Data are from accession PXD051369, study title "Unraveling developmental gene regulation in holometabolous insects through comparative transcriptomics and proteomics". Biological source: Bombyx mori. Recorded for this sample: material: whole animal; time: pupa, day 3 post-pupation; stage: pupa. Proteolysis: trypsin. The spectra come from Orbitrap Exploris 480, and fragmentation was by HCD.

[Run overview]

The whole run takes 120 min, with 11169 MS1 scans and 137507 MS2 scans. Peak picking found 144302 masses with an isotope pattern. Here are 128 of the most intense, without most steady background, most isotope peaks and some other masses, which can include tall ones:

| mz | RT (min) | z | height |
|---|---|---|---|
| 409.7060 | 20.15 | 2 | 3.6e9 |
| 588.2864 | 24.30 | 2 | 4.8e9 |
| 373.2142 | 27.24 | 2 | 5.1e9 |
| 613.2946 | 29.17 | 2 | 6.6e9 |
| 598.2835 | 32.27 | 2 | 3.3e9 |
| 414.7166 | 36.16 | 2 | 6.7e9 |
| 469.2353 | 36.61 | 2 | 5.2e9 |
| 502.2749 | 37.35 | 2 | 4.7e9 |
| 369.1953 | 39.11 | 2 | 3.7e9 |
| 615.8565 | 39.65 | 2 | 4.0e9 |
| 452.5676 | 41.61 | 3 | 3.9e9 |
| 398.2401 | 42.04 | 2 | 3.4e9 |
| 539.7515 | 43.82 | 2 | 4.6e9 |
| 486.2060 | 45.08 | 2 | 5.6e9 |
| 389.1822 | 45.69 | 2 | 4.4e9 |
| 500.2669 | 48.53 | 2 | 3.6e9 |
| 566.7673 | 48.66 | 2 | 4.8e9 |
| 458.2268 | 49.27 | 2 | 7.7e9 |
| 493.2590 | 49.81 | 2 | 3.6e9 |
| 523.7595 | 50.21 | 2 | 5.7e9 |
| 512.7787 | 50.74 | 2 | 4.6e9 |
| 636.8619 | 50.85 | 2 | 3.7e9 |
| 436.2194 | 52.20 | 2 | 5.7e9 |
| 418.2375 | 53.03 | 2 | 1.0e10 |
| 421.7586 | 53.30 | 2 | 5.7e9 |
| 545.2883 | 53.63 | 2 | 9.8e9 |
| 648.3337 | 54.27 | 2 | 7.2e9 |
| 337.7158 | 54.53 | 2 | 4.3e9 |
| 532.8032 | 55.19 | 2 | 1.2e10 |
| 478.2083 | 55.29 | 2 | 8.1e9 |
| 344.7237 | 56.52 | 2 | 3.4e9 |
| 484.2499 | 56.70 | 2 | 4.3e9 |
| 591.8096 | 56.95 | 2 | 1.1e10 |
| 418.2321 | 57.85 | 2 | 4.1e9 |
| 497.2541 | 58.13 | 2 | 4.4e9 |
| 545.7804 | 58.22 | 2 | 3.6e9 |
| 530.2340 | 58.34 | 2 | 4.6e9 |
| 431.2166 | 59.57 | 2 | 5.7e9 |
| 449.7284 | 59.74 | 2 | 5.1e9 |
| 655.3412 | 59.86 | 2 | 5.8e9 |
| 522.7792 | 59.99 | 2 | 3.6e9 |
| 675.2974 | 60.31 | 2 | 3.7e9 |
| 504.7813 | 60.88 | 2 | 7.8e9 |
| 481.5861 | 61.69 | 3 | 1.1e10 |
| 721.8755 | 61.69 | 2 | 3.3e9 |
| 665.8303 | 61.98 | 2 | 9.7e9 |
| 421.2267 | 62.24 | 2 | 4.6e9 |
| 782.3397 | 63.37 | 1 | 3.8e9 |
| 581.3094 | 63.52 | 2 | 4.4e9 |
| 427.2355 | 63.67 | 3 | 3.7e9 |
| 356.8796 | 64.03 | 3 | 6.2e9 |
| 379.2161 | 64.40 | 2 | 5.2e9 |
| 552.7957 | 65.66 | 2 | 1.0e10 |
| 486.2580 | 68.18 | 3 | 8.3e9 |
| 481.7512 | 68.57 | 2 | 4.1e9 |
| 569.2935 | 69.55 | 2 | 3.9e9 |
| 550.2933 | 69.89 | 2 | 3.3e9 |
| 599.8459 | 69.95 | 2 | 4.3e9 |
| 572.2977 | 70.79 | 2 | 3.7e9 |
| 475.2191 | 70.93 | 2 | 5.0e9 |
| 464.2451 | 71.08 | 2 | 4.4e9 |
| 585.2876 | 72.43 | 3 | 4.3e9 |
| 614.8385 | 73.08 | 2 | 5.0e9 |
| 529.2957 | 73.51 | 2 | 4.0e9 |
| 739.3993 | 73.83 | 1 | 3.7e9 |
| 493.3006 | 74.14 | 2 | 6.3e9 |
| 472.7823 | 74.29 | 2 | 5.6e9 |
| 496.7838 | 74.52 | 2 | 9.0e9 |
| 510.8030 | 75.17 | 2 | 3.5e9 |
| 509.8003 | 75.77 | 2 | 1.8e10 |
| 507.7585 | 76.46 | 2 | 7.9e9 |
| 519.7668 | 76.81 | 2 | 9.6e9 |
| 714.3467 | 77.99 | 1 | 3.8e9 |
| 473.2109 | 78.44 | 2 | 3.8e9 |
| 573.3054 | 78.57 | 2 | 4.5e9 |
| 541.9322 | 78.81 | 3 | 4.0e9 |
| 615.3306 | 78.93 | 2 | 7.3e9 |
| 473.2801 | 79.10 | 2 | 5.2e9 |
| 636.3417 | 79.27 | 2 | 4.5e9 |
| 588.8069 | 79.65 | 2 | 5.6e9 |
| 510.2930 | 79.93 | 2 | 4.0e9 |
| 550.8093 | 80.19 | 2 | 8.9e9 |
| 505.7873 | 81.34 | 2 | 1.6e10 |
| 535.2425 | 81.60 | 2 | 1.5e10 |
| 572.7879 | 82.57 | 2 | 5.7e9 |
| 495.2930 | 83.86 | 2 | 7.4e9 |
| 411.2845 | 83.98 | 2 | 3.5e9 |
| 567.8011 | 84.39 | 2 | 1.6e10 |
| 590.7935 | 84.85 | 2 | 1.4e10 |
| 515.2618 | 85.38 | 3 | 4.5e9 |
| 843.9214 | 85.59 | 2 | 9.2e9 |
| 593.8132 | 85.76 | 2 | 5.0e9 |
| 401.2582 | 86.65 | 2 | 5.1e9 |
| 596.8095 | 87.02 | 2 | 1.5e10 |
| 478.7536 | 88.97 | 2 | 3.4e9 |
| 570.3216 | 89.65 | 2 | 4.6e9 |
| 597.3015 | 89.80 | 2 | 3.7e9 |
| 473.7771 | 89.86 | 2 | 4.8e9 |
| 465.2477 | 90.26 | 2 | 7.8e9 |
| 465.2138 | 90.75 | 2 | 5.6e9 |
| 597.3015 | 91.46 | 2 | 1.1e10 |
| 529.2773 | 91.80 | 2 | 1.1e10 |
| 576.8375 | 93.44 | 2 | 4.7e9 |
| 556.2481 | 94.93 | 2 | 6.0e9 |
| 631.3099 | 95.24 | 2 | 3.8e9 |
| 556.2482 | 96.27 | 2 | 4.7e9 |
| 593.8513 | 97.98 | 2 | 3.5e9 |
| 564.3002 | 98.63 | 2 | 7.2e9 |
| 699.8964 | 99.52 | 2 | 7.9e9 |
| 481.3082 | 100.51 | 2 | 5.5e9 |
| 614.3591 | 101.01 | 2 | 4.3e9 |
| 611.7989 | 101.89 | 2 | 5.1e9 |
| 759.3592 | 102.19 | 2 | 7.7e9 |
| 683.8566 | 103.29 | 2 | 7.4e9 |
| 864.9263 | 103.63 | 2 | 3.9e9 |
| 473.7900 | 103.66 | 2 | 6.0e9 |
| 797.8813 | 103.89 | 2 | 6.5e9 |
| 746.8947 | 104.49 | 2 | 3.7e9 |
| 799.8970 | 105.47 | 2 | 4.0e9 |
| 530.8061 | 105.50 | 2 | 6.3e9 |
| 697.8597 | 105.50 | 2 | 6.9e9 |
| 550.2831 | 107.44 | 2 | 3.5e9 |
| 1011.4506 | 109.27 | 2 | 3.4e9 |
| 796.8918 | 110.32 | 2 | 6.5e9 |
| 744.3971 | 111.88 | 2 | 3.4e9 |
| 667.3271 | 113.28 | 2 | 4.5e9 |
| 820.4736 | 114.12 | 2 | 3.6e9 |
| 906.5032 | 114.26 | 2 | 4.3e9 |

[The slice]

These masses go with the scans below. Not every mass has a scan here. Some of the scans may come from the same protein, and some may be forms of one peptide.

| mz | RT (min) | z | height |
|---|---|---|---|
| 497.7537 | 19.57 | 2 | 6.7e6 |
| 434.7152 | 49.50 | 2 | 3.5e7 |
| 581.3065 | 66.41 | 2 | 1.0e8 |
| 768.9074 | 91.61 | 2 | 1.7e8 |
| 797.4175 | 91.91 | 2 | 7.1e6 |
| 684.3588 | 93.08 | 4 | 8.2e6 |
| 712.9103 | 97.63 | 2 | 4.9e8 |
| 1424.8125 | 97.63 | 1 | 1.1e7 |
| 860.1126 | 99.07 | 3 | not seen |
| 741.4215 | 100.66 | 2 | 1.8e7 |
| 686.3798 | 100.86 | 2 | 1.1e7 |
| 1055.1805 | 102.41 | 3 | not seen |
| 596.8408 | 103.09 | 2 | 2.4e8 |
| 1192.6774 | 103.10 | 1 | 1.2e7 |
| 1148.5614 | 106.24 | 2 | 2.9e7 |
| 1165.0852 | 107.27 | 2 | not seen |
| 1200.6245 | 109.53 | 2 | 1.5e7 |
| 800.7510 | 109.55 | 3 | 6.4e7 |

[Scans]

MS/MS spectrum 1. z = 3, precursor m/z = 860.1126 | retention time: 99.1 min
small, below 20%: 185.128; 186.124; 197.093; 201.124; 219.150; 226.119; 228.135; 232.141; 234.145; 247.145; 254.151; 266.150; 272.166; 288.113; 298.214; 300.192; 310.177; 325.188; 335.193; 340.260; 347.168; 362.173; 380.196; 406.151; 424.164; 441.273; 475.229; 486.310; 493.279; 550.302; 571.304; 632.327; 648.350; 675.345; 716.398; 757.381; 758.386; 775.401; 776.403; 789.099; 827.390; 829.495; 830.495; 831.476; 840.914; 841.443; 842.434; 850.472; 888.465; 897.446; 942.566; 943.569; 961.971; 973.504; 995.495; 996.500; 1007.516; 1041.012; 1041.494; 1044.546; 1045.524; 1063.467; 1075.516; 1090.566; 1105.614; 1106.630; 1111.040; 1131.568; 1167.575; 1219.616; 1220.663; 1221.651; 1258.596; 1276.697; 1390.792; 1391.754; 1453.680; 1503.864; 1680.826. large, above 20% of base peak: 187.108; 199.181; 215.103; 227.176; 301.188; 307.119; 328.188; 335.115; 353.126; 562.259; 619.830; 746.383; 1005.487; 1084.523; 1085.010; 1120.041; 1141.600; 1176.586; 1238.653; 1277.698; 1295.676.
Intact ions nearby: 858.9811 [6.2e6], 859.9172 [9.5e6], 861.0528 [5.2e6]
Peak annotations:
234.15 → y_2+ +SK
335.19 → y_3+ +T
1063.47 → y_9+
1453.68 → y_12+ +SFR
1680.83 → y_14+ +NL
840.91 → y_14++
897.45 → y_15++ +L
961.97 → y_16++ +E
1005.49 → y_17++ +S
1041.01 → y_18++ +A
1084.52 → y_19++ +S
1120.04 → y_20++ +A
1176.59 → y_21++ +I
227.18 → b_2+ +LI
340.26 → b_3+ +I
1075.52 → y_19-H2O++
1111.04 → y_20-H2O++
1167.58 → y_21-H2O++
199.18 → a_2+
298.21 → int(IIA)
Peptide: LIIASASELNLSFRPC(cam)VEQDTSK [99%]
From: Carboxylic ester hydrolase (101737366, A0A8R1WMJ4)

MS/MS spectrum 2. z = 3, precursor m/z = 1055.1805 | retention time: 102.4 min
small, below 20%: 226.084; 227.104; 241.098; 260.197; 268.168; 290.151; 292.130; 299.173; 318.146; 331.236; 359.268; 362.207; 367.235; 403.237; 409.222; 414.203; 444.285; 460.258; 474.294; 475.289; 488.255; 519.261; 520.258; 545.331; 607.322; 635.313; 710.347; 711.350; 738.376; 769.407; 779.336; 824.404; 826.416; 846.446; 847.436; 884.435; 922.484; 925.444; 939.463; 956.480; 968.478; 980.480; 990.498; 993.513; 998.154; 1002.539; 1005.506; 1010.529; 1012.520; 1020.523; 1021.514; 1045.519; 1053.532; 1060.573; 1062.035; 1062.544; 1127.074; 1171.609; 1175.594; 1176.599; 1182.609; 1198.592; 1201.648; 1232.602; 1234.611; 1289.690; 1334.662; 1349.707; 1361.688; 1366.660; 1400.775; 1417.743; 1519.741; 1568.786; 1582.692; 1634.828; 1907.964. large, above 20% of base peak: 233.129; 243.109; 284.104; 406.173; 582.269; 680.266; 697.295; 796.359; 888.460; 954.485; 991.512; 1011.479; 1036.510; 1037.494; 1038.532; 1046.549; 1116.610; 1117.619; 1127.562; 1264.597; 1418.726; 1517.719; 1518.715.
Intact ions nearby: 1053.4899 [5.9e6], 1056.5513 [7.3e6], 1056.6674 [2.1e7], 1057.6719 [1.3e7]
Peak annotations:
260.20 → y_2+ +LK
331.24 → y_3+ +A
1012.52 → y_8+
1568.79 → y_14+
1907.96 → y_17+ +PEI
954.49 → y_17++
1062.04 → y_19++ +NT
1198.59 → y_21++ +C(cam)L
268.17 → b_3+ +LGP
488.26 → b_5+ +YG
922.48 → y_17-CH4SO++
460.26 → a_5+
1062.54 → y_19++ M+1
Peptide: LGPYGFMC(cam)LNTPEISGNQGLKDQYM(ox)ALK selected as M+2 [90%]
From: Carboxylic ester hydrolase (101737366, A0A8R1WMJ4)

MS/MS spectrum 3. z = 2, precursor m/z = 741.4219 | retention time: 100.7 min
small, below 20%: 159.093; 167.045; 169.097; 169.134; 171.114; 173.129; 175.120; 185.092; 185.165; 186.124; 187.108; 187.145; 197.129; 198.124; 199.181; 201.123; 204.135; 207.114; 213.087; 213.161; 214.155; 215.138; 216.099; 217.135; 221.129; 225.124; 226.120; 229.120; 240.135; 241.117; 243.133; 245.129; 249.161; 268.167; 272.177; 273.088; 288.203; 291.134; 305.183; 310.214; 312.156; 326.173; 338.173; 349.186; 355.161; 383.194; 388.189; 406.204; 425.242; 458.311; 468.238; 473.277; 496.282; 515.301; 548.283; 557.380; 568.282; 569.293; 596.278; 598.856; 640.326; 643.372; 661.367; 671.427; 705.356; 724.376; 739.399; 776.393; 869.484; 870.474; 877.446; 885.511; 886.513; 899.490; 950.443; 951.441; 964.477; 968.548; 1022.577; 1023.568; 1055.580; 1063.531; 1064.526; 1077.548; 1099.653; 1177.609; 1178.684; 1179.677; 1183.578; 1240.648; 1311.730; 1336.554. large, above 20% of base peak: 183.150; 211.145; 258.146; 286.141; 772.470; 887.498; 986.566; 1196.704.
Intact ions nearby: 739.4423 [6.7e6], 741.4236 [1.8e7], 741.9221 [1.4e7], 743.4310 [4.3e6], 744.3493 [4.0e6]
Peak annotations:
175.12 → y_1+ +R
288.20 → y_2+ +I
458.31 → y_4+ +GL
557.38 → y_5+ +V
671.43 → y_6+ +N
772.47 → y_7+ +T
887.50 → y_8+ +D
986.57 → y_9+ +V
1099.65 → y_10+ +L
1196.70 → y_11+ +P
598.86 → y_11++
1311.73 → y_12+ +D
171.11 → b_1+ +(cam)-I
286.14 → b_2+ +D
383.19 → b_3+ +P
496.28 → b_4+ +L
869.48 → y_8-H2O+
870.47 → y_8-NH3+
968.55 → y_9-H2O+
1178.68 → y_11-H2O+
1179.68 → y_11-NH3+
1064.53 → b_10-NH3+
1177.61 → b_11-NH3+
258.15 → a_2+
183.15 → int(PL-CO)
185.09 → int(DP-CO)
185.17 → int(LV-CO)
211.15 → int(PL)
213.09 → int(DP)
213.16 → int(LV)
216.10 → int(TN)
310.21 → int(PLV)
326.17 → int(DPL)
425.24 → int(DPLV)
Peptide: (cam)-IDPLVDTNVGLIR [85%]
From: Carboxylic ester hydrolase (101737366, A0A8R1WMJ4)

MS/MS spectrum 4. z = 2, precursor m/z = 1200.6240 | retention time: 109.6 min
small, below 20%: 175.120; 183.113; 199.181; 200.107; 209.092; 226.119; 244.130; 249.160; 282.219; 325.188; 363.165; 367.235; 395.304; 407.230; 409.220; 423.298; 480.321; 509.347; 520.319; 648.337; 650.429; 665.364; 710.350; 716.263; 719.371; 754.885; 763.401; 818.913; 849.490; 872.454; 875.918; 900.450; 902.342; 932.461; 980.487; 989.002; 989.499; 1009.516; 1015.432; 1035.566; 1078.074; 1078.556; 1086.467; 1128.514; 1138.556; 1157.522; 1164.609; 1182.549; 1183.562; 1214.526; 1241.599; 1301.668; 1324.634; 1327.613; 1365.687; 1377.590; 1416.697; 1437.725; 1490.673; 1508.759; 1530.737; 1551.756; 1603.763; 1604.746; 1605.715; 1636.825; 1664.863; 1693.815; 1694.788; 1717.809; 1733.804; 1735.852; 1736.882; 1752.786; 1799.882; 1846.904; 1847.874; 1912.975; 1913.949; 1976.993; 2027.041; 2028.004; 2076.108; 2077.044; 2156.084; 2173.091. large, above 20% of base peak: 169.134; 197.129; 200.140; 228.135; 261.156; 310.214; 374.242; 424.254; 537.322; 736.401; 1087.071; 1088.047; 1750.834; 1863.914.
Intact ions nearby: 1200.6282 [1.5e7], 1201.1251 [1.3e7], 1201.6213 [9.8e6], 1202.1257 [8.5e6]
Peak annotations:
261.16 → y_2+ +NK
374.24 → y_3+ +L
665.36 → y_5+ +QY
736.40 → y_6+ +A
849.49 → y_7+ +L
1035.57 → y_8+ +W
1164.61 → y_9+ +E
1301.67 → y_10+ +H
1416.70 → y_11+ +D
1530.74 → y_12+ +N
1693.82 → y_13+ +Y
1750.83 → y_14+ +G
875.92 → y_14++
1976.99 → y_16+ +LI
989.00 → y_16++
2173.09 → y_18+ +PV
1087.07 → y_18++
228.14 → b_2+ +NI
325.19 → b_3+ +P
424.25 → b_4+ +V
650.43 → b_6+ +LI
1365.69 → b_12+
1551.76 → b_13+ +W
1664.86 → b_14+ +L
244.13 → y_2-NH3+
648.34 → y_5-NH3+
719.37 → y_6-NH3+
1733.80 → y_14-NH3+
980.49 → y_16-NH3++
2156.08 → y_18-NH3+
1078.56 → y_18-NH3++
407.23 → b_4-NH3+
520.32 → b_5-NH3+
1846.90 → b_16-NH3+
200.14 → a_2+
169.13 → int(PV-CO)
197.13 → int(PV)
310.21 → int(IPV)
363.17 → int(AQY)
423.30 → int(IPVL)
480.32 → int(PVLIG)
989.50 → y_16++ M+1
Peptide: NIPVLIGYNDHEWLAQYLNK [99%]
From: Carboxylic ester hydrolase (101737366, A0A8R1WMJ4)

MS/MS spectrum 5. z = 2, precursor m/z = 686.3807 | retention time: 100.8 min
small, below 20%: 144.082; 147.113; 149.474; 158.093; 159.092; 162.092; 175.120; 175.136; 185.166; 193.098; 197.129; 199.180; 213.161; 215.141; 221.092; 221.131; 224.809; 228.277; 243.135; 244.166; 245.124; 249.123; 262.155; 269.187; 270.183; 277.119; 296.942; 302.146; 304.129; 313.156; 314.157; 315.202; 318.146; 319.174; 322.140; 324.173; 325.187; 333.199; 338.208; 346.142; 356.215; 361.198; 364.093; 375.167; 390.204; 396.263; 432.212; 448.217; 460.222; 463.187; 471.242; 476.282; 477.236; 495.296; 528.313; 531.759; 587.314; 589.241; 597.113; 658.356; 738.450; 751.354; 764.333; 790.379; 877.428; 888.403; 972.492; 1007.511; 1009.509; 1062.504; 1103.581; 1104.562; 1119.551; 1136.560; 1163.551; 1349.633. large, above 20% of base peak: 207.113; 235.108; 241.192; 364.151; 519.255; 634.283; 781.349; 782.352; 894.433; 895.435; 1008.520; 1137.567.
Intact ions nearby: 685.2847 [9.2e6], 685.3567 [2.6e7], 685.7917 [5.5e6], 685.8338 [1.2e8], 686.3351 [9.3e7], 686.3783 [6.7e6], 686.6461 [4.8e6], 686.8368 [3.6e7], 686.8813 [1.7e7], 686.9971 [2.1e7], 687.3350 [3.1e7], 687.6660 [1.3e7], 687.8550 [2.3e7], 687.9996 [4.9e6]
Peak annotations:
147.11 → y_1+ +K
244.17 → y_2+ +P
315.20 → y_3+ +A
528.31 → y_5+ +NV
738.45 → y_7+ +PI
1103.58 → y_10+ +SDY
269.19 → b_2+ +(ac)-LI
356.22 → b_3+ +S
471.24 → b_4+ +D
338.21 → b_3-H2O+
241.19 → a_2+
Peptide: (ac)-LISDYPINVAPK [40%]
From: Carboxylic ester hydrolase (101737366, A0A8R1WMJ4), if the peptide is right

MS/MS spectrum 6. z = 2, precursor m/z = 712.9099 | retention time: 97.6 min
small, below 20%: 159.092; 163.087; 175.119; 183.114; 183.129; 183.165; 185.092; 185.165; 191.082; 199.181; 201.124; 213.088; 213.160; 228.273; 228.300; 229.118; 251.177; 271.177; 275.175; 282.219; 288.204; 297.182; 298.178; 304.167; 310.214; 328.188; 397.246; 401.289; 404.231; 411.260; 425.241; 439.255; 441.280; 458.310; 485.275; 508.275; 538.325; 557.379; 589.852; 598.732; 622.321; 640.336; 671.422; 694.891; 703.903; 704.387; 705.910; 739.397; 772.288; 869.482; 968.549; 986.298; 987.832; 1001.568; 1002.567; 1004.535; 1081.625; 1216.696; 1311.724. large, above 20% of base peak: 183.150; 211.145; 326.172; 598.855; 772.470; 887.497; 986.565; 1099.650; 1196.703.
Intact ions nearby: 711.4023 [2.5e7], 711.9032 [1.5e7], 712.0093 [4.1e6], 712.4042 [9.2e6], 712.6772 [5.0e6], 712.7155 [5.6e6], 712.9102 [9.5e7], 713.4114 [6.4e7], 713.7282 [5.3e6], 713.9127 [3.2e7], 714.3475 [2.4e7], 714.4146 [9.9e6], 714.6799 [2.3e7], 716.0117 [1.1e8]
Against scan 3, this peptide measures about 57.02 Da lighter. Shared peaks include scan 3's y_6+, y_7+, y_8+, y_9+, y_10+, y_11+, y_11++ and y_12+. Moved by the same mass: that scan's b_2+ to 229.12, b_3+ to 326.17, b_4+ to 439.26.
Peak annotations:
175.12 → y_1+ +R
288.20 → y_2+ +I
401.29 → y_3+ +L
458.31 → y_4+ +G
557.38 → y_5+ +V
671.42 → y_6+ +N
772.47 → y_7+ +T
887.50 → y_8+ +D
986.57 → y_9+ +V
1099.65 → y_10+ +L
1196.70 → y_11+ +P
598.86 → y_11++
1311.72 → y_12+ +D
229.12 → b_2+ +ID
326.17 → b_3+ +P
439.26 → b_4+ +L
538.33 → b_5+ +V
271.18 → y_2-NH3+
441.28 → y_4-NH3+
869.48 → y_8-H2O+
968.55 → y_9-H2O+
485.28 → y_9-NH3++
589.85 → y_11-H2O++
201.12 → a_2+
298.18 → a_3+
411.26 → a_4+
703.90 → precursor-H2O++
183.15 → int(PL-CO)
185.09 → int(DP-CO)
185.17 → int(LV-CO)
211.15 → int(PL)
213.09 → int(DP)
213.16 → int(LV)
310.21 → int(PLV)
328.19 → int(LVD)
425.24 → int(DPLV)
640.34 → int(PLVDTN)
Peptide: IDPLVDTNVGLIR [99%]
From: Carboxylic ester hydrolase (101737366, A0A8R1WMJ4)

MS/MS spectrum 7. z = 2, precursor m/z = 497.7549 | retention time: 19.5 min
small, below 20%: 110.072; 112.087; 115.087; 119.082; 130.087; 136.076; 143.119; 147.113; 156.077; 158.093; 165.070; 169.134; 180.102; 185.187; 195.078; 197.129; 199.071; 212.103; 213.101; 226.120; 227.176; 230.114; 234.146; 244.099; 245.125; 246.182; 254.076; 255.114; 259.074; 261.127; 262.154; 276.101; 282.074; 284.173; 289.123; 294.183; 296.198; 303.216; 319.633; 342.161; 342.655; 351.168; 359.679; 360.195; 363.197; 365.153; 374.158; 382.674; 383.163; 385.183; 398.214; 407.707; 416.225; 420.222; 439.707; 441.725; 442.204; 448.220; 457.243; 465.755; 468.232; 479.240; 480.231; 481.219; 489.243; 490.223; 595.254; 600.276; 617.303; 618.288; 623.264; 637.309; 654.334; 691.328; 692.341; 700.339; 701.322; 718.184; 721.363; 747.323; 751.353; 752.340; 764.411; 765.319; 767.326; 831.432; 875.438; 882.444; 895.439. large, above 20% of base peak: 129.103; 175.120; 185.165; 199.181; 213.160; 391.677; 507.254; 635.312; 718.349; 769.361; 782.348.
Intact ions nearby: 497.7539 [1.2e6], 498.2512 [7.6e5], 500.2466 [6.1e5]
Peak annotations:
175.12 → y_1+ +R
262.15 → y_2+ +S
363.20 → y_3+ +T
420.22 → y_4+ +G
507.25 → y_5+ +S
635.31 → y_6+ +Q
782.35 → y_7+ +M(ox)
391.68 → y_7++
895.44 → y_8+ +I
448.22 → y_8++
213.16 → b_2+ +VI
360.20 → b_3+ +M(ox)
158.09 → y_1-NH3+
245.13 → y_2-NH3+
490.22 → y_5-NH3+
617.30 → y_6-H2O+
618.29 → y_6-NH3+
718.35 → y_7-CH4SO+
765.32 → y_7-NH3+
359.68 → y_7-CH4SO++
382.67 → y_7-H2O++
383.16 → y_7-NH3++
831.43 → y_8-CH4SO+
439.71 → y_8-NH3++
296.20 → b_3-CH4SO+
185.17 → a_2+
465.76 → precursor-CH4SO++
489.24 → precursor-NH3++
261.13 → int(IM(ox))
276.10 → int(M(ox)Q)
112.09 → immonium R-NH3
Peptide: VIM(ox)QSGTSR [99%]
From: Carboxylic ester hydrolase (101737366, A0A8R1WMJ4)

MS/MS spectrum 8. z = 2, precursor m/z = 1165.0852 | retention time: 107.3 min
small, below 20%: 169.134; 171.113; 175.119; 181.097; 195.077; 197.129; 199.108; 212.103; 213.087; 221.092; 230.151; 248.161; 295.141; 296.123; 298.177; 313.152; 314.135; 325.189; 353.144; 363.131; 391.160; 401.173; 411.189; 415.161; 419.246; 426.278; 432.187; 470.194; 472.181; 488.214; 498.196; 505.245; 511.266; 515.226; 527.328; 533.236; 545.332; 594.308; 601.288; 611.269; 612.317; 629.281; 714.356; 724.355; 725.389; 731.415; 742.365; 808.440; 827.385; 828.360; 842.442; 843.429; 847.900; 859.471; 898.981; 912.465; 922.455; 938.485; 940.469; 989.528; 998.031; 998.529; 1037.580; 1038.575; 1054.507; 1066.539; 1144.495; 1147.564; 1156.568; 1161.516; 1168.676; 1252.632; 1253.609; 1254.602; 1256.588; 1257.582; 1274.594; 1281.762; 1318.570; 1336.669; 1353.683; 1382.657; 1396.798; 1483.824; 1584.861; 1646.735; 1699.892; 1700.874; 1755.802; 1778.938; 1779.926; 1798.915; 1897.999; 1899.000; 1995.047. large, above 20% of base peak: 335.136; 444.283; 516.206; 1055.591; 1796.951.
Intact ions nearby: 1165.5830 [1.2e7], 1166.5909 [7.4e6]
Peak annotations:
248.16 → y_2+ +TK
444.28 → y_4+ +PV
545.33 → y_5+ +T
731.42 → y_6+ +W
859.47 → y_7+ +Q
1055.59 → y_9+ +PV
1168.68 → y_10+ +L
1281.76 → y_11+ +L
1396.80 → y_12+ +D
1483.82 → y_13+ +S
1584.86 → y_14+ +T
1699.89 → y_15+ +D
1796.95 → y_16+ +P
898.98 → y_16++
1898.00 → y_17+ +T
1995.05 → y_18+ +P
998.03 → y_18++
221.09 → b_2+ +YG
335.14 → b_3+ +N
432.19 → b_4+ +P
533.24 → b_5+ +T
1161.52 → b_11+
1274.59 → b_12+ +L
230.15 → y_2-H2O+
426.28 → y_4-H2O+
842.44 → y_7-NH3+
1037.58 → y_9-H2O+
1038.58 → y_9-NH3+
1778.94 → y_16-H2O+
1779.93 → y_16-NH3+
415.16 → b_4-NH3+
515.23 → b_5-H2O+
516.21 → b_5-NH3+
828.36 → b_8-H2O+
1144.50 → b_11-NH3+
1256.59 → b_12-H2O+
1257.58 → b_12-NH3+
505.25 → a_5+
1156.57 → precursor-NH3++
169.13 → int(PV-CO)
171.11 → int(PT-CO)
181.10 → int(PT-H2O)
197.13 → int(PV)
199.11 → int(PT)
212.10 → int(NP)
213.09 → int(PD)
295.14 → int(NPT-H2O)
296.12 → int(TPD-H2O)
298.18 → int(TPV)
313.15 → int(NPT)
314.14 → int(TPD)
325.19 → int(PVQ)
411.19 → int(PTPD)
511.27 → int(PVQW)
612.32 → int(PVQWT)
629.28 → int(PDTSDL)
998.53 → y_18++ M+1
1899.00 → y_17+ M+1
Peptide: YGNPTPDTSDLLPVQWTPVTK [99%]
From: Carboxylic ester hydrolase (101737366, A0A8R1WMJ4)

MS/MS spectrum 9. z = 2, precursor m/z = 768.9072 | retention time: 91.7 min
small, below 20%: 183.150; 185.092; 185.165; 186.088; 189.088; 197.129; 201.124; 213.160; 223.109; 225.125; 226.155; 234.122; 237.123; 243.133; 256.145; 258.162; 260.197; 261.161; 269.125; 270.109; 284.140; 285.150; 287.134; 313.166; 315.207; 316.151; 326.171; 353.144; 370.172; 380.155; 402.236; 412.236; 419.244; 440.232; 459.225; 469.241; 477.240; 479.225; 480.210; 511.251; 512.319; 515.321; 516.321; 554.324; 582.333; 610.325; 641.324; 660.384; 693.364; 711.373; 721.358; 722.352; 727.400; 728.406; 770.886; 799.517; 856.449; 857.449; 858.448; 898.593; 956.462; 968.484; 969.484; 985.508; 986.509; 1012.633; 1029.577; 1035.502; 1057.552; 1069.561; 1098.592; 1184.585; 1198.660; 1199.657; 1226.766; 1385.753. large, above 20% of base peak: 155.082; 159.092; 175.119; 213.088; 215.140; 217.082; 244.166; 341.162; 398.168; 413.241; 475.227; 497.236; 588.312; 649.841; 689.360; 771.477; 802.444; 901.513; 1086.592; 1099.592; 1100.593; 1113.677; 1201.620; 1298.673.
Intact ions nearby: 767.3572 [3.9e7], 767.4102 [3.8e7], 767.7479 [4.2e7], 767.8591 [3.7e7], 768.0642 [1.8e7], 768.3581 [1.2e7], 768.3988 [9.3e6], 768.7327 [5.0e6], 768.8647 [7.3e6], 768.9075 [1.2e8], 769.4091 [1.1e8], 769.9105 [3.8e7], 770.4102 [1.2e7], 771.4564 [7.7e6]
Peak annotations:
244.17 → y_2+ +PK
315.21 → y_3+ +A
402.24 → y_4+ +S
515.32 → y_5+ +L
727.40 → y_7+ +PD
856.45 → y_8+ +E
155.08 → b_2+ +GP
341.16 → b_3+ +W
440.23 → b_4+ +V
226.16 → y_2-H2O+
313.17 → a_3+
412.24 → a_4+
159.09 → immonium W
Peptide: GPWVIQEPDLSAPK [90%]
From: Carboxylic ester hydrolase (101737366, A0A8R1WMJ4)

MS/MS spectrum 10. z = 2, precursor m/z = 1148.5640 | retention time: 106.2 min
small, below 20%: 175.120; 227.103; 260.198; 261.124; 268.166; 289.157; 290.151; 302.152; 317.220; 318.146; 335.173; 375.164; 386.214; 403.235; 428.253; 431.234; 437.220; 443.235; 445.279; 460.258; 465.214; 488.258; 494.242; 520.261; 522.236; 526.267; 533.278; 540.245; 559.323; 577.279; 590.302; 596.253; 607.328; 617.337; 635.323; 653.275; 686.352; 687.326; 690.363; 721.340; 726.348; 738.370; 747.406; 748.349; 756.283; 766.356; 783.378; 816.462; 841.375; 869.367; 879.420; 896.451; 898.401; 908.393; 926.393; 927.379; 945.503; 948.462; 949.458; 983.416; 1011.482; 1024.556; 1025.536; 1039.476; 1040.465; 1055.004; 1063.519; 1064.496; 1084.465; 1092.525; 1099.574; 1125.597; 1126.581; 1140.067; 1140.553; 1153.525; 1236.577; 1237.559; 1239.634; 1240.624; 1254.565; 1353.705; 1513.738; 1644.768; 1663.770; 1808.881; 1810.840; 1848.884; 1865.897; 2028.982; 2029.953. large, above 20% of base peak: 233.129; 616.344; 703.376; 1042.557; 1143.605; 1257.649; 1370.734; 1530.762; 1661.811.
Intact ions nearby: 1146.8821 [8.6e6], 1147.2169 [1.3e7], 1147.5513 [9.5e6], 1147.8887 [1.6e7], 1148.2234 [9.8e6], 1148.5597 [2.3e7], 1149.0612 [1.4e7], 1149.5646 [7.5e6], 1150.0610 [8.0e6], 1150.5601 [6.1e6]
Peak annotations:
260.20 → y_2+ +LK
317.22 → y_3+ +G
445.28 → y_4+ +Q
559.32 → y_5+ +N
616.34 → y_6+ +G
703.38 → y_7+ +S
816.46 → y_8+ +I
945.50 → y_9+ +E
1042.56 → y_10+ +P
1143.61 → y_11+ +T
1257.65 → y_12+ +N
1370.73 → y_13+ +L
1530.76 → y_14+ +C(cam)
1661.81 → y_15+ +M
1808.88 → y_16+ +F
1865.90 → y_17+ +G
2028.98 → y_18+ +Y
1063.52 → y_19++ +P
268.17 → b_3+ +LGP
431.23 → b_4+ +Y
488.26 → b_5+ +G
635.32 → b_6+ +F
766.36 → b_7+ +M
926.39 → b_8+ +C(cam)
1039.48 → b_9+ +L
1153.53 → b_10+ +N
1254.57 → b_11+ +T
428.25 → y_4-NH3+
686.35 → y_7-NH3+
1024.56 → y_10-H2O+
1025.54 → y_10-NH3+
1125.60 → y_11-H2O+
1126.58 → y_11-NH3+
1239.63 → y_12-H2O+
1240.62 → y_12-NH3+
1353.71 → y_13-NH3+
1513.74 → y_14-NH3+
1644.77 → y_15-NH3+
1848.88 → y_17-NH3+
1055.00 → y_19-NH3++
748.35 → b_7-H2O+
908.39 → b_8-H2O+
1663.77 → b_15-NH3+
403.24 → a_4+
460.26 → a_5+
607.33 → a_6+
738.37 → a_7+
898.40 → a_8+
1011.48 → a_9+
227.10 → int(PE)
233.13 → int(PY-CO)
261.12 → int(PY)
318.15 → int(GPY)
465.21 → int(PYGF)
596.25 → int(PYGFM)
756.28 → int(PYGFMC(cam))
Peptide: LGPYGFMC(cam)LNTPEISGNQGLK [99%]
From: Carboxylic ester hydrolase (101737366, A0A8R1WMJ4)

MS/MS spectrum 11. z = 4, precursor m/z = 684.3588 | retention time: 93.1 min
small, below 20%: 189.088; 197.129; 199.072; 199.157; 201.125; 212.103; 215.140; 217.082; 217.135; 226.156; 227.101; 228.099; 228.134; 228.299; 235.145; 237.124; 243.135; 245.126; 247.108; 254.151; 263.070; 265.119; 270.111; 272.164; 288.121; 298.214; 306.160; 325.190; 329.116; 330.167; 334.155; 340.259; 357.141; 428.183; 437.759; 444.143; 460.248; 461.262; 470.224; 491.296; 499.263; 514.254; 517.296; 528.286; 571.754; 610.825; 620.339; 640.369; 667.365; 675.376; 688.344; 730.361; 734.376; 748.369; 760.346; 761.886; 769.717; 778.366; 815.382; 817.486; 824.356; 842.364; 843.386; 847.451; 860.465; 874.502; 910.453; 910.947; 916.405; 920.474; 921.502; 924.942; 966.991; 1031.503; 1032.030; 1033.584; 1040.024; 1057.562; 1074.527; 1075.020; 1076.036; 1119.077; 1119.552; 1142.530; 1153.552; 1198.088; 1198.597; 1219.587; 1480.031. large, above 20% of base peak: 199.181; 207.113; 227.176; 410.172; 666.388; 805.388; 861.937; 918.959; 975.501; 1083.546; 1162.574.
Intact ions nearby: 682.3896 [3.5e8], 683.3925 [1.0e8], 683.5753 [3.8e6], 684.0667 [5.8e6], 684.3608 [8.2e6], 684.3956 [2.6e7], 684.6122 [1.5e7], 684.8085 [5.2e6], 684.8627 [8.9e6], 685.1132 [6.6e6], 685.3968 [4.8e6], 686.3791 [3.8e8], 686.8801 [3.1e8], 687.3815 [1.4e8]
Relative to scan 1, the neutral mass is about 156.09 Da heavier. Shared peaks include scan 1's b_2+ and b_3+. Moved by the same mass, divided by the ion's charge: that scan's y_3+ to 491.30 (y_4+ here), y_14++ to 918.96 (y_15++ here), y_15++ to 975.50 (y_16++ here), y_16++ to 1040.02 (y_17++ here), y_17++ to 1083.55 (y_18++ here).
Peak annotations:
491.30 → y_4+
734.38 → y_6+ +QD
1219.59 → y_10+
688.34 → y_11++ +R
761.89 → y_12++ +F
805.39 → y_13++ +S
861.94 → y_14++ +L
918.96 → y_15++ +N
975.50 → y_16++ +L
1040.02 → y_17++ +E
1083.55 → y_18++ +S
1162.57 → y_20++ +SA
1198.09 → y_21++ +A
227.18 → b_2+ +LI
340.26 → b_3+ +I
910.45 → y_15-NH3++
966.99 → y_16-NH3++
1031.50 → y_17-NH3++
1074.53 → y_18-H2O++
1075.02 → y_18-NH3++
199.18 → a_2+
189.09 → int(TS)
199.07 → int(SE-H2O)
201.13 → int(LS)
215.14 → int(EL-CO)
217.08 → int(SE)
228.13 → int(LN)
243.14 → int(EL)
254.15 → int(IAS-H2O)
270.11 → int(ASE-H2O)
272.16 → int(IAS)
288.12 → int(ASE)
298.21 → int(IIA)
330.17 → int(SEL)
910.95 → y_15-NH3++ M+1
1198.60 → y_21++ M+1
Peptide: LIIASASELNLSFRPC(cam)VEQDTSKR [99%]
From: Carboxylic ester hydrolase (101737366, A0A8R1WMJ4)

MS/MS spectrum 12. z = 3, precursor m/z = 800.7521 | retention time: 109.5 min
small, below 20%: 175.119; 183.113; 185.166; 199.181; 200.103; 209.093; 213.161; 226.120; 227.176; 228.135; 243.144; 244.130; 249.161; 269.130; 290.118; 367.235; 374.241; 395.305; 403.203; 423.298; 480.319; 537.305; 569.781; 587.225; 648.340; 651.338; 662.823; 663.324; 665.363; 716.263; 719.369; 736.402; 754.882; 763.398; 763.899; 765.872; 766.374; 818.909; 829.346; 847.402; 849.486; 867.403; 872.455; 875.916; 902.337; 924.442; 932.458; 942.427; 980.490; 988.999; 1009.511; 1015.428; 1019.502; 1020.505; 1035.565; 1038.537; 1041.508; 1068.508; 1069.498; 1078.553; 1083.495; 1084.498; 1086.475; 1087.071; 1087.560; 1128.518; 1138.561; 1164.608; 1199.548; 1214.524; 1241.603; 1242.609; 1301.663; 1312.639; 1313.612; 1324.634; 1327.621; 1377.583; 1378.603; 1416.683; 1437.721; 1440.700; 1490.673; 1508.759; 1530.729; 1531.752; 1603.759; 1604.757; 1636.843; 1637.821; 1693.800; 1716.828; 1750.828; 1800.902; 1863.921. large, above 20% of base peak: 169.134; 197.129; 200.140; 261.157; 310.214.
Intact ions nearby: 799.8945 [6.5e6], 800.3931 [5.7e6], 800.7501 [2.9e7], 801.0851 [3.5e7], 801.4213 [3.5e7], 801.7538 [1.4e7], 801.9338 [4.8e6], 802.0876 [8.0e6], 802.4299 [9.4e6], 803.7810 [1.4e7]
Same neutral mass as scan 4, in a different charge state and at about the same time. The peaks in common include that scan's y_9+, y_10+, y_11+, y_12+, y_13+, y_14+, y_14++ and y_16++.
Peak annotations:
261.16 → y_2+ +NK
374.24 → y_3+ +L
537.31 → y_4+ +Y
665.36 → y_5+ +Q
736.40 → y_6+ +A
849.49 → y_7+ +L
1035.57 → y_8+ +W
1164.61 → y_9+ +E
1301.66 → y_10+ +H
651.34 → y_10++
1416.68 → y_11+ +D
1530.73 → y_12+ +N
765.87 → y_12++
1693.80 → y_13+ +Y
847.40 → y_13++
1750.83 → y_14+ +G
875.92 → y_14++
989.00 → y_16++ +LI
1038.54 → y_17++ +V
228.14 → b_2+ +NI
243.14 → y_2-H2O+
244.13 → y_2-NH3+
648.34 → y_5-NH3+
719.37 → y_6-NH3+
867.40 → y_14-NH3++
980.49 → y_16-NH3++
1078.55 → y_18-NH3++
200.14 → a_2+
169.13 → int(PV-CO)
185.17 → int(VL-CO)
197.13 → int(PV)
199.18 → int(LI-CO)
200.10 → int(AQ)
213.16 → int(VL)
227.18 → int(LI)
310.21 → int(IPV)
423.30 → int(IPVL)
480.32 → int(PVLIG)
766.37 → y_12++ M+1
Peptide: NIPVLIGYNDHEWLAQYLNK [99%]
From: Carboxylic ester hydrolase (101737366, A0A8R1WMJ4)

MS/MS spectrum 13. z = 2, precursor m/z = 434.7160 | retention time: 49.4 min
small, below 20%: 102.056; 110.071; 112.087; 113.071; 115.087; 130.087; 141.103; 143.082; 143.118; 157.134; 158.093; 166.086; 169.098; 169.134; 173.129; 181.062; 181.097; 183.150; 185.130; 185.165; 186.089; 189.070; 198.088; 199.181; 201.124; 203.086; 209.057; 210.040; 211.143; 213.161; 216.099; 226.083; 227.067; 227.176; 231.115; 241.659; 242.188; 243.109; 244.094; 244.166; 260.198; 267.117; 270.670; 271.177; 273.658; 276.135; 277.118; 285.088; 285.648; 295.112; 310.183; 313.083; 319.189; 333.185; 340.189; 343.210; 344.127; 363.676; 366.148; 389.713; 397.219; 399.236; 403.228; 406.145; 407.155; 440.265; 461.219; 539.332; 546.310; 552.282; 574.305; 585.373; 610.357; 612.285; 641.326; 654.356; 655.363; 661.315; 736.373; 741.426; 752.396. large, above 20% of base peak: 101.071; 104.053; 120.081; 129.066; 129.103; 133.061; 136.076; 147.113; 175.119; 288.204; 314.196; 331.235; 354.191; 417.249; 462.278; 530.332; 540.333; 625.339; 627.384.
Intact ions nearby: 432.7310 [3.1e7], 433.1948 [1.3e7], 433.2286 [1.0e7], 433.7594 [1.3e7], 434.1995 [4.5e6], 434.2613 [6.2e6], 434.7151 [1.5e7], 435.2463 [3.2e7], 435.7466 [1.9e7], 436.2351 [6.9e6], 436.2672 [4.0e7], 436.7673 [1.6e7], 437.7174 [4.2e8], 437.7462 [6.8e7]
Peak annotations:
147.11 → y_1+ +K
260.20 → y_2+ +L
331.24 → y_3+ +A
462.28 → y_4+ +M
625.34 → y_5+ +Y
244.09 → b_2+ +DQ
407.16 → b_3+ +Y
129.10 → y_1-H2O+
130.09 → y_1-NH3+
242.19 → y_2-H2O+
736.37 → y_6-NH3+
226.08 → b_2-H2O+
227.07 → b_2-NH3+
216.10 → a_2+
101.07 → immonium Q
104.05 → immonium M
136.08 → immonium Y
Peptide: DQYMALK [80%]
From: Carboxylic ester hydrolase (101737366, A0A8R1WMJ4), if the peptide is right

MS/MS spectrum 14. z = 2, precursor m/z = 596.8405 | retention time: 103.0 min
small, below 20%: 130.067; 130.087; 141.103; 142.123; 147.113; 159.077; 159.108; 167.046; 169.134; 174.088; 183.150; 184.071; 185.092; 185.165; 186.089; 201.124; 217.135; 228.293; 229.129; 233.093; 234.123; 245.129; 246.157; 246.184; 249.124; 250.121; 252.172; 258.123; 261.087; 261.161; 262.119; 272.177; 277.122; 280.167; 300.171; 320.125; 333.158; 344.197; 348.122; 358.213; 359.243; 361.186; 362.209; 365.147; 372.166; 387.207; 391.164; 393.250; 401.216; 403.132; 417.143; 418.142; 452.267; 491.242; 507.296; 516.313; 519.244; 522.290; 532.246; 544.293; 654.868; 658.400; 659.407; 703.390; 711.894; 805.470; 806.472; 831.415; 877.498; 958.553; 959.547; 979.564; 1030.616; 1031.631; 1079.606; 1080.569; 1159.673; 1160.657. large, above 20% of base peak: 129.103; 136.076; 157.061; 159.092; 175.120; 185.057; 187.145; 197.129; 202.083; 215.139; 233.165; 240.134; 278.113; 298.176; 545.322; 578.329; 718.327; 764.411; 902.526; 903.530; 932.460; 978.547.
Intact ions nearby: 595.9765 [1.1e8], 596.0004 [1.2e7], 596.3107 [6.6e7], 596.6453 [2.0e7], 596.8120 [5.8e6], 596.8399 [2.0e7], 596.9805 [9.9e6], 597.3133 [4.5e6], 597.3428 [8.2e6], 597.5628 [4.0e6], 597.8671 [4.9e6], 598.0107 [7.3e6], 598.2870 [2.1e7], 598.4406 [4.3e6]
Peak annotations:
147.11 → y_1+ +K
246.18 → y_2+ +V
393.25 → y_3+ +F
507.30 → y_4+ +N
578.33 → y_5+ +A
764.41 → y_6+ +W
877.50 → y_7+ +L
978.55 → y_8+ +T
1079.61 → y_9+ +T
215.14 → b_2+ +IT
129.10 → y_1-H2O+
130.09 → y_1-NH3+
197.13 → b_2-H2O+
298.18 → b_3-H2O+
187.15 → a_2+
333.16 → int(ANF)
361.19 → int(NFV)
372.17 → int(WAN)
159.09 → immonium W
Peptide: ITTLWANFVK [99%]
From: Carboxylic ester hydrolase (101737366, A0A8R1WMJ4)
Likely also present: FITLWENNR [z=2] - y_1+ 175.12, b_2+ 261.16, b_3+ 362.21, y_4+ 532.25, y_5+ 718.33, y_6+ 831.42, y_7+ 932.46

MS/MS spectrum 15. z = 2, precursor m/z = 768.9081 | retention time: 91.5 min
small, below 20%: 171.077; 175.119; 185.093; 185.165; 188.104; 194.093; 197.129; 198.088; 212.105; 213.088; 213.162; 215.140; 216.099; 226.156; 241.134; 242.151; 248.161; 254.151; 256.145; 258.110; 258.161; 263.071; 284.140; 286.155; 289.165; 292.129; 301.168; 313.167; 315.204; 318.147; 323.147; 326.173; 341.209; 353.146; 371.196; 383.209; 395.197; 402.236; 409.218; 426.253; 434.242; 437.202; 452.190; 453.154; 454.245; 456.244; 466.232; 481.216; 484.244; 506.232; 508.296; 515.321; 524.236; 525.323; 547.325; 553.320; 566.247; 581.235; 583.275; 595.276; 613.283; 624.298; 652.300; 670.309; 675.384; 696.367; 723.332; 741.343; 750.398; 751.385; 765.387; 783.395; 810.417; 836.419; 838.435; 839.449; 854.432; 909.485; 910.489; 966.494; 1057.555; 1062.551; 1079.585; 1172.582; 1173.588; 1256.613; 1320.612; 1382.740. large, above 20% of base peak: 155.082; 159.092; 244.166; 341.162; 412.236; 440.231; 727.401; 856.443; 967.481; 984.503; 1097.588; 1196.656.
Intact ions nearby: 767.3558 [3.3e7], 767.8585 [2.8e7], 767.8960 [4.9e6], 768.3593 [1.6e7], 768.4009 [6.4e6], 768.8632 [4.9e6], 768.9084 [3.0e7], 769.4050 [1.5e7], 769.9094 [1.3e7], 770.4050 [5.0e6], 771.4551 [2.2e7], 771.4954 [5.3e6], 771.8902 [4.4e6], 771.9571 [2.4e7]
Same precursor as scan 9 and at about the same time. The peaks in common include that scan's b_3+, b_4+, y_2+, y_3+, y_4+, y_5+, y_7+ and y_8+.
Peak annotations:
244.17 → y_2+ +PK
315.20 → y_3+ +A
402.24 → y_4+ +S
515.32 → y_5+ +L
727.40 → y_7+ +PD
856.44 → y_8+ +E
984.50 → y_9+ +Q
1097.59 → y_10+ +I
1196.66 → y_11+ +V
1382.74 → y_12+ +W
155.08 → b_2+ +GP
341.16 → b_3+ +W
440.23 → b_4+ +V
553.32 → b_5+ +I
810.42 → b_7+ +QE
226.16 → y_2-H2O+
838.44 → y_8-H2O+
966.49 → y_9-H2O+
967.48 → y_9-NH3+
484.24 → y_9-NH3++
1079.59 → y_10-H2O+
313.17 → a_3+
412.24 → a_4+
525.32 → a_5+
185.09 → int(PD-CO)
185.17 → int(VI-CO)
213.09 → int(PD)
213.16 → int(VI)
242.15 → int(IQ)
256.15 → int(PW-CO)
258.11 → int(QE)
258.16 → int(WV-CO)
284.14 → int(PW)
286.16 → int(WV)
326.17 → int(PDL)
371.20 → int(IQE)
383.21 → int(PWV)
159.09 → immonium W
Peptide: GPWVIQEPDLSAPK [99%]
From: Carboxylic ester hydrolase (101737366, A0A8R1WMJ4)
Likely also present: NTM(ox)DFAYQLWTK [z=2] - b_2+ 216.10, y_2+ 248.16, y_3+ 434.24, y_4+ 547.33, y_5+ 675.38, y_7+ 909.49

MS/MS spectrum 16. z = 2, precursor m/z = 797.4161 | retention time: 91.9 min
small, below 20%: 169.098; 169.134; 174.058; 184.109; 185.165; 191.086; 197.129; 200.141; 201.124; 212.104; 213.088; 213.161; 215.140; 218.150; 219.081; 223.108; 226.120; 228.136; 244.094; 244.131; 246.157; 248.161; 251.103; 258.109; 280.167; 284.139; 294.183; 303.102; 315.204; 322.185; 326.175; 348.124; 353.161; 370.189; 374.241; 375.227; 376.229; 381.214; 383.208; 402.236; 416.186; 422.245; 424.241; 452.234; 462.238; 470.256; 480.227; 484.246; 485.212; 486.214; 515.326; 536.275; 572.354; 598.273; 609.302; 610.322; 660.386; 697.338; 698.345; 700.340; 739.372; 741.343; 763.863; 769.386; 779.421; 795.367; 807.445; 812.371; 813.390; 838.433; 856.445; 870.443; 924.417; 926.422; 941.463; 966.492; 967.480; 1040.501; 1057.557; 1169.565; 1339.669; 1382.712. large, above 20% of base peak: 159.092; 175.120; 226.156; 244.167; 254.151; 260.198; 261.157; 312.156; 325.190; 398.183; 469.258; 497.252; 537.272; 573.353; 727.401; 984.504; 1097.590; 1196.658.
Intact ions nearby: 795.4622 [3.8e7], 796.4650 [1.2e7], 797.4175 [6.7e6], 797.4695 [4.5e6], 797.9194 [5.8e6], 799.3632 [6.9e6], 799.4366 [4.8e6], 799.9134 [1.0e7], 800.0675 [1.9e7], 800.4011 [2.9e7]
Compared with scan 15, the neutral mass is about 57.02 Da heavier. Shared peaks include that scan's y_3+, y_4+, y_5+, y_7+, y_8+, y_9+, y_10+ and y_11+. Shifted by that mass: scan 15's b_2+ to 212.10, b_3+ to 398.18, b_4+ to 497.25.
Peak annotations:
244.17 → y_2+ +PK
315.20 → y_3+ +A
402.24 → y_4+ +S
515.33 → y_5+ +L
727.40 → y_7+ +PD
856.45 → y_8+ +E
984.50 → y_9+ +Q
1097.59 → y_10+ +I
1196.66 → y_11+ +V
212.10 → b_2+ +(cam)-GP
398.18 → b_3+ +W
497.25 → b_4+ +V
226.16 → y_2-H2O+
838.43 → y_8-H2O+
966.49 → y_9-H2O+
967.48 → y_9-NH3+
484.25 → y_9-NH3++
184.11 → a_2+
370.19 → a_3+
469.26 → a_4+
383.21 → int(PWV)
159.09 → immonium W
Peptide: (cam)-GPWVIQEPDLSAPK [70%]
From: Carboxylic ester hydrolase (101737366, A0A8R1WMJ4), if the peptide is right

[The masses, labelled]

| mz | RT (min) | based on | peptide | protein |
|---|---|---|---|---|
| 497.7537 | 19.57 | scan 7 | VIM(ox)QSGTSR | Carboxylic ester hydrolase (A0A8R1WMJ4) |
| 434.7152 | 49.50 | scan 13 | DQYMALK (uncertain) | Carboxylic ester hydrolase (A0A8R1WMJ4), if the peptide is right |
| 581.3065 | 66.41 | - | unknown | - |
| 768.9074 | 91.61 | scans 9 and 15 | GPWVIQEPDLSAPK | Carboxylic ester hydrolase (A0A8R1WMJ4) |
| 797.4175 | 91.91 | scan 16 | (cam)-GPWVIQEPDLSAPK (uncertain) | Carboxylic ester hydrolase (A0A8R1WMJ4), if the peptide is right |
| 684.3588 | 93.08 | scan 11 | LIIASASELNLSFRPC(cam)VEQDTSKR | Carboxylic ester hydrolase (A0A8R1WMJ4) |
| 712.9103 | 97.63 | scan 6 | IDPLVDTNVGLIR | Carboxylic ester hydrolase (A0A8R1WMJ4) |
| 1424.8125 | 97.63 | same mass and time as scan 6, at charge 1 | IDPLVDTNVGLIR | Carboxylic ester hydrolase (A0A8R1WMJ4) |
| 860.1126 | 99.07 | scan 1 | LIIASASELNLSFRPC(cam)VEQDTSK | Carboxylic ester hydrolase (A0A8R1WMJ4) |
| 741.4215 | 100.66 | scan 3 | (cam)-IDPLVDTNVGLIR | Carboxylic ester hydrolase (A0A8R1WMJ4) |
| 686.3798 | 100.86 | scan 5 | (ac)-LISDYPINVAPK (only a guess) | Carboxylic ester hydrolase (A0A8R1WMJ4), if the peptide is right |
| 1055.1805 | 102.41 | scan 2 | LGPYGFMC(cam)LNTPEISGNQGLKDQYM(ox)ALK selected as M+2 | Carboxylic ester hydrolase (A0A8R1WMJ4) |
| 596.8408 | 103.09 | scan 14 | ITTLWANFVK | Carboxylic ester hydrolase (A0A8R1WMJ4) |
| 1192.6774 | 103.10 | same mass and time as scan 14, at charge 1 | ITTLWANFVK | Carboxylic ester hydrolase (A0A8R1WMJ4) |
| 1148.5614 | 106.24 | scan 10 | LGPYGFMC(cam)LNTPEISGNQGLK | Carboxylic ester hydrolase (A0A8R1WMJ4) |
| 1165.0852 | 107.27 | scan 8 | YGNPTPDTSDLLPVQWTPVTK | Carboxylic ester hydrolase (A0A8R1WMJ4) |
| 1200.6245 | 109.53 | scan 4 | NIPVLIGYNDHEWLAQYLNK | Carboxylic ester hydrolase (A0A8R1WMJ4) |
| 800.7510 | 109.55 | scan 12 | NIPVLIGYNDHEWLAQYLNK | Carboxylic ester hydrolase (A0A8R1WMJ4) |

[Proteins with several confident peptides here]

- Scans 1, 2, 3, 4, 6, 7, 8, 9, 10, 11, 12, 14 and 15: 10 peptides of Carboxylic ester hydrolase (101737366, A0A8R1WMJ4). These scans cover residues 21-33, 154-181, 224-246, 273-296, 311-330 and 465-495 of its 540 residues. Scans 5, 13 and 16 may belong here too.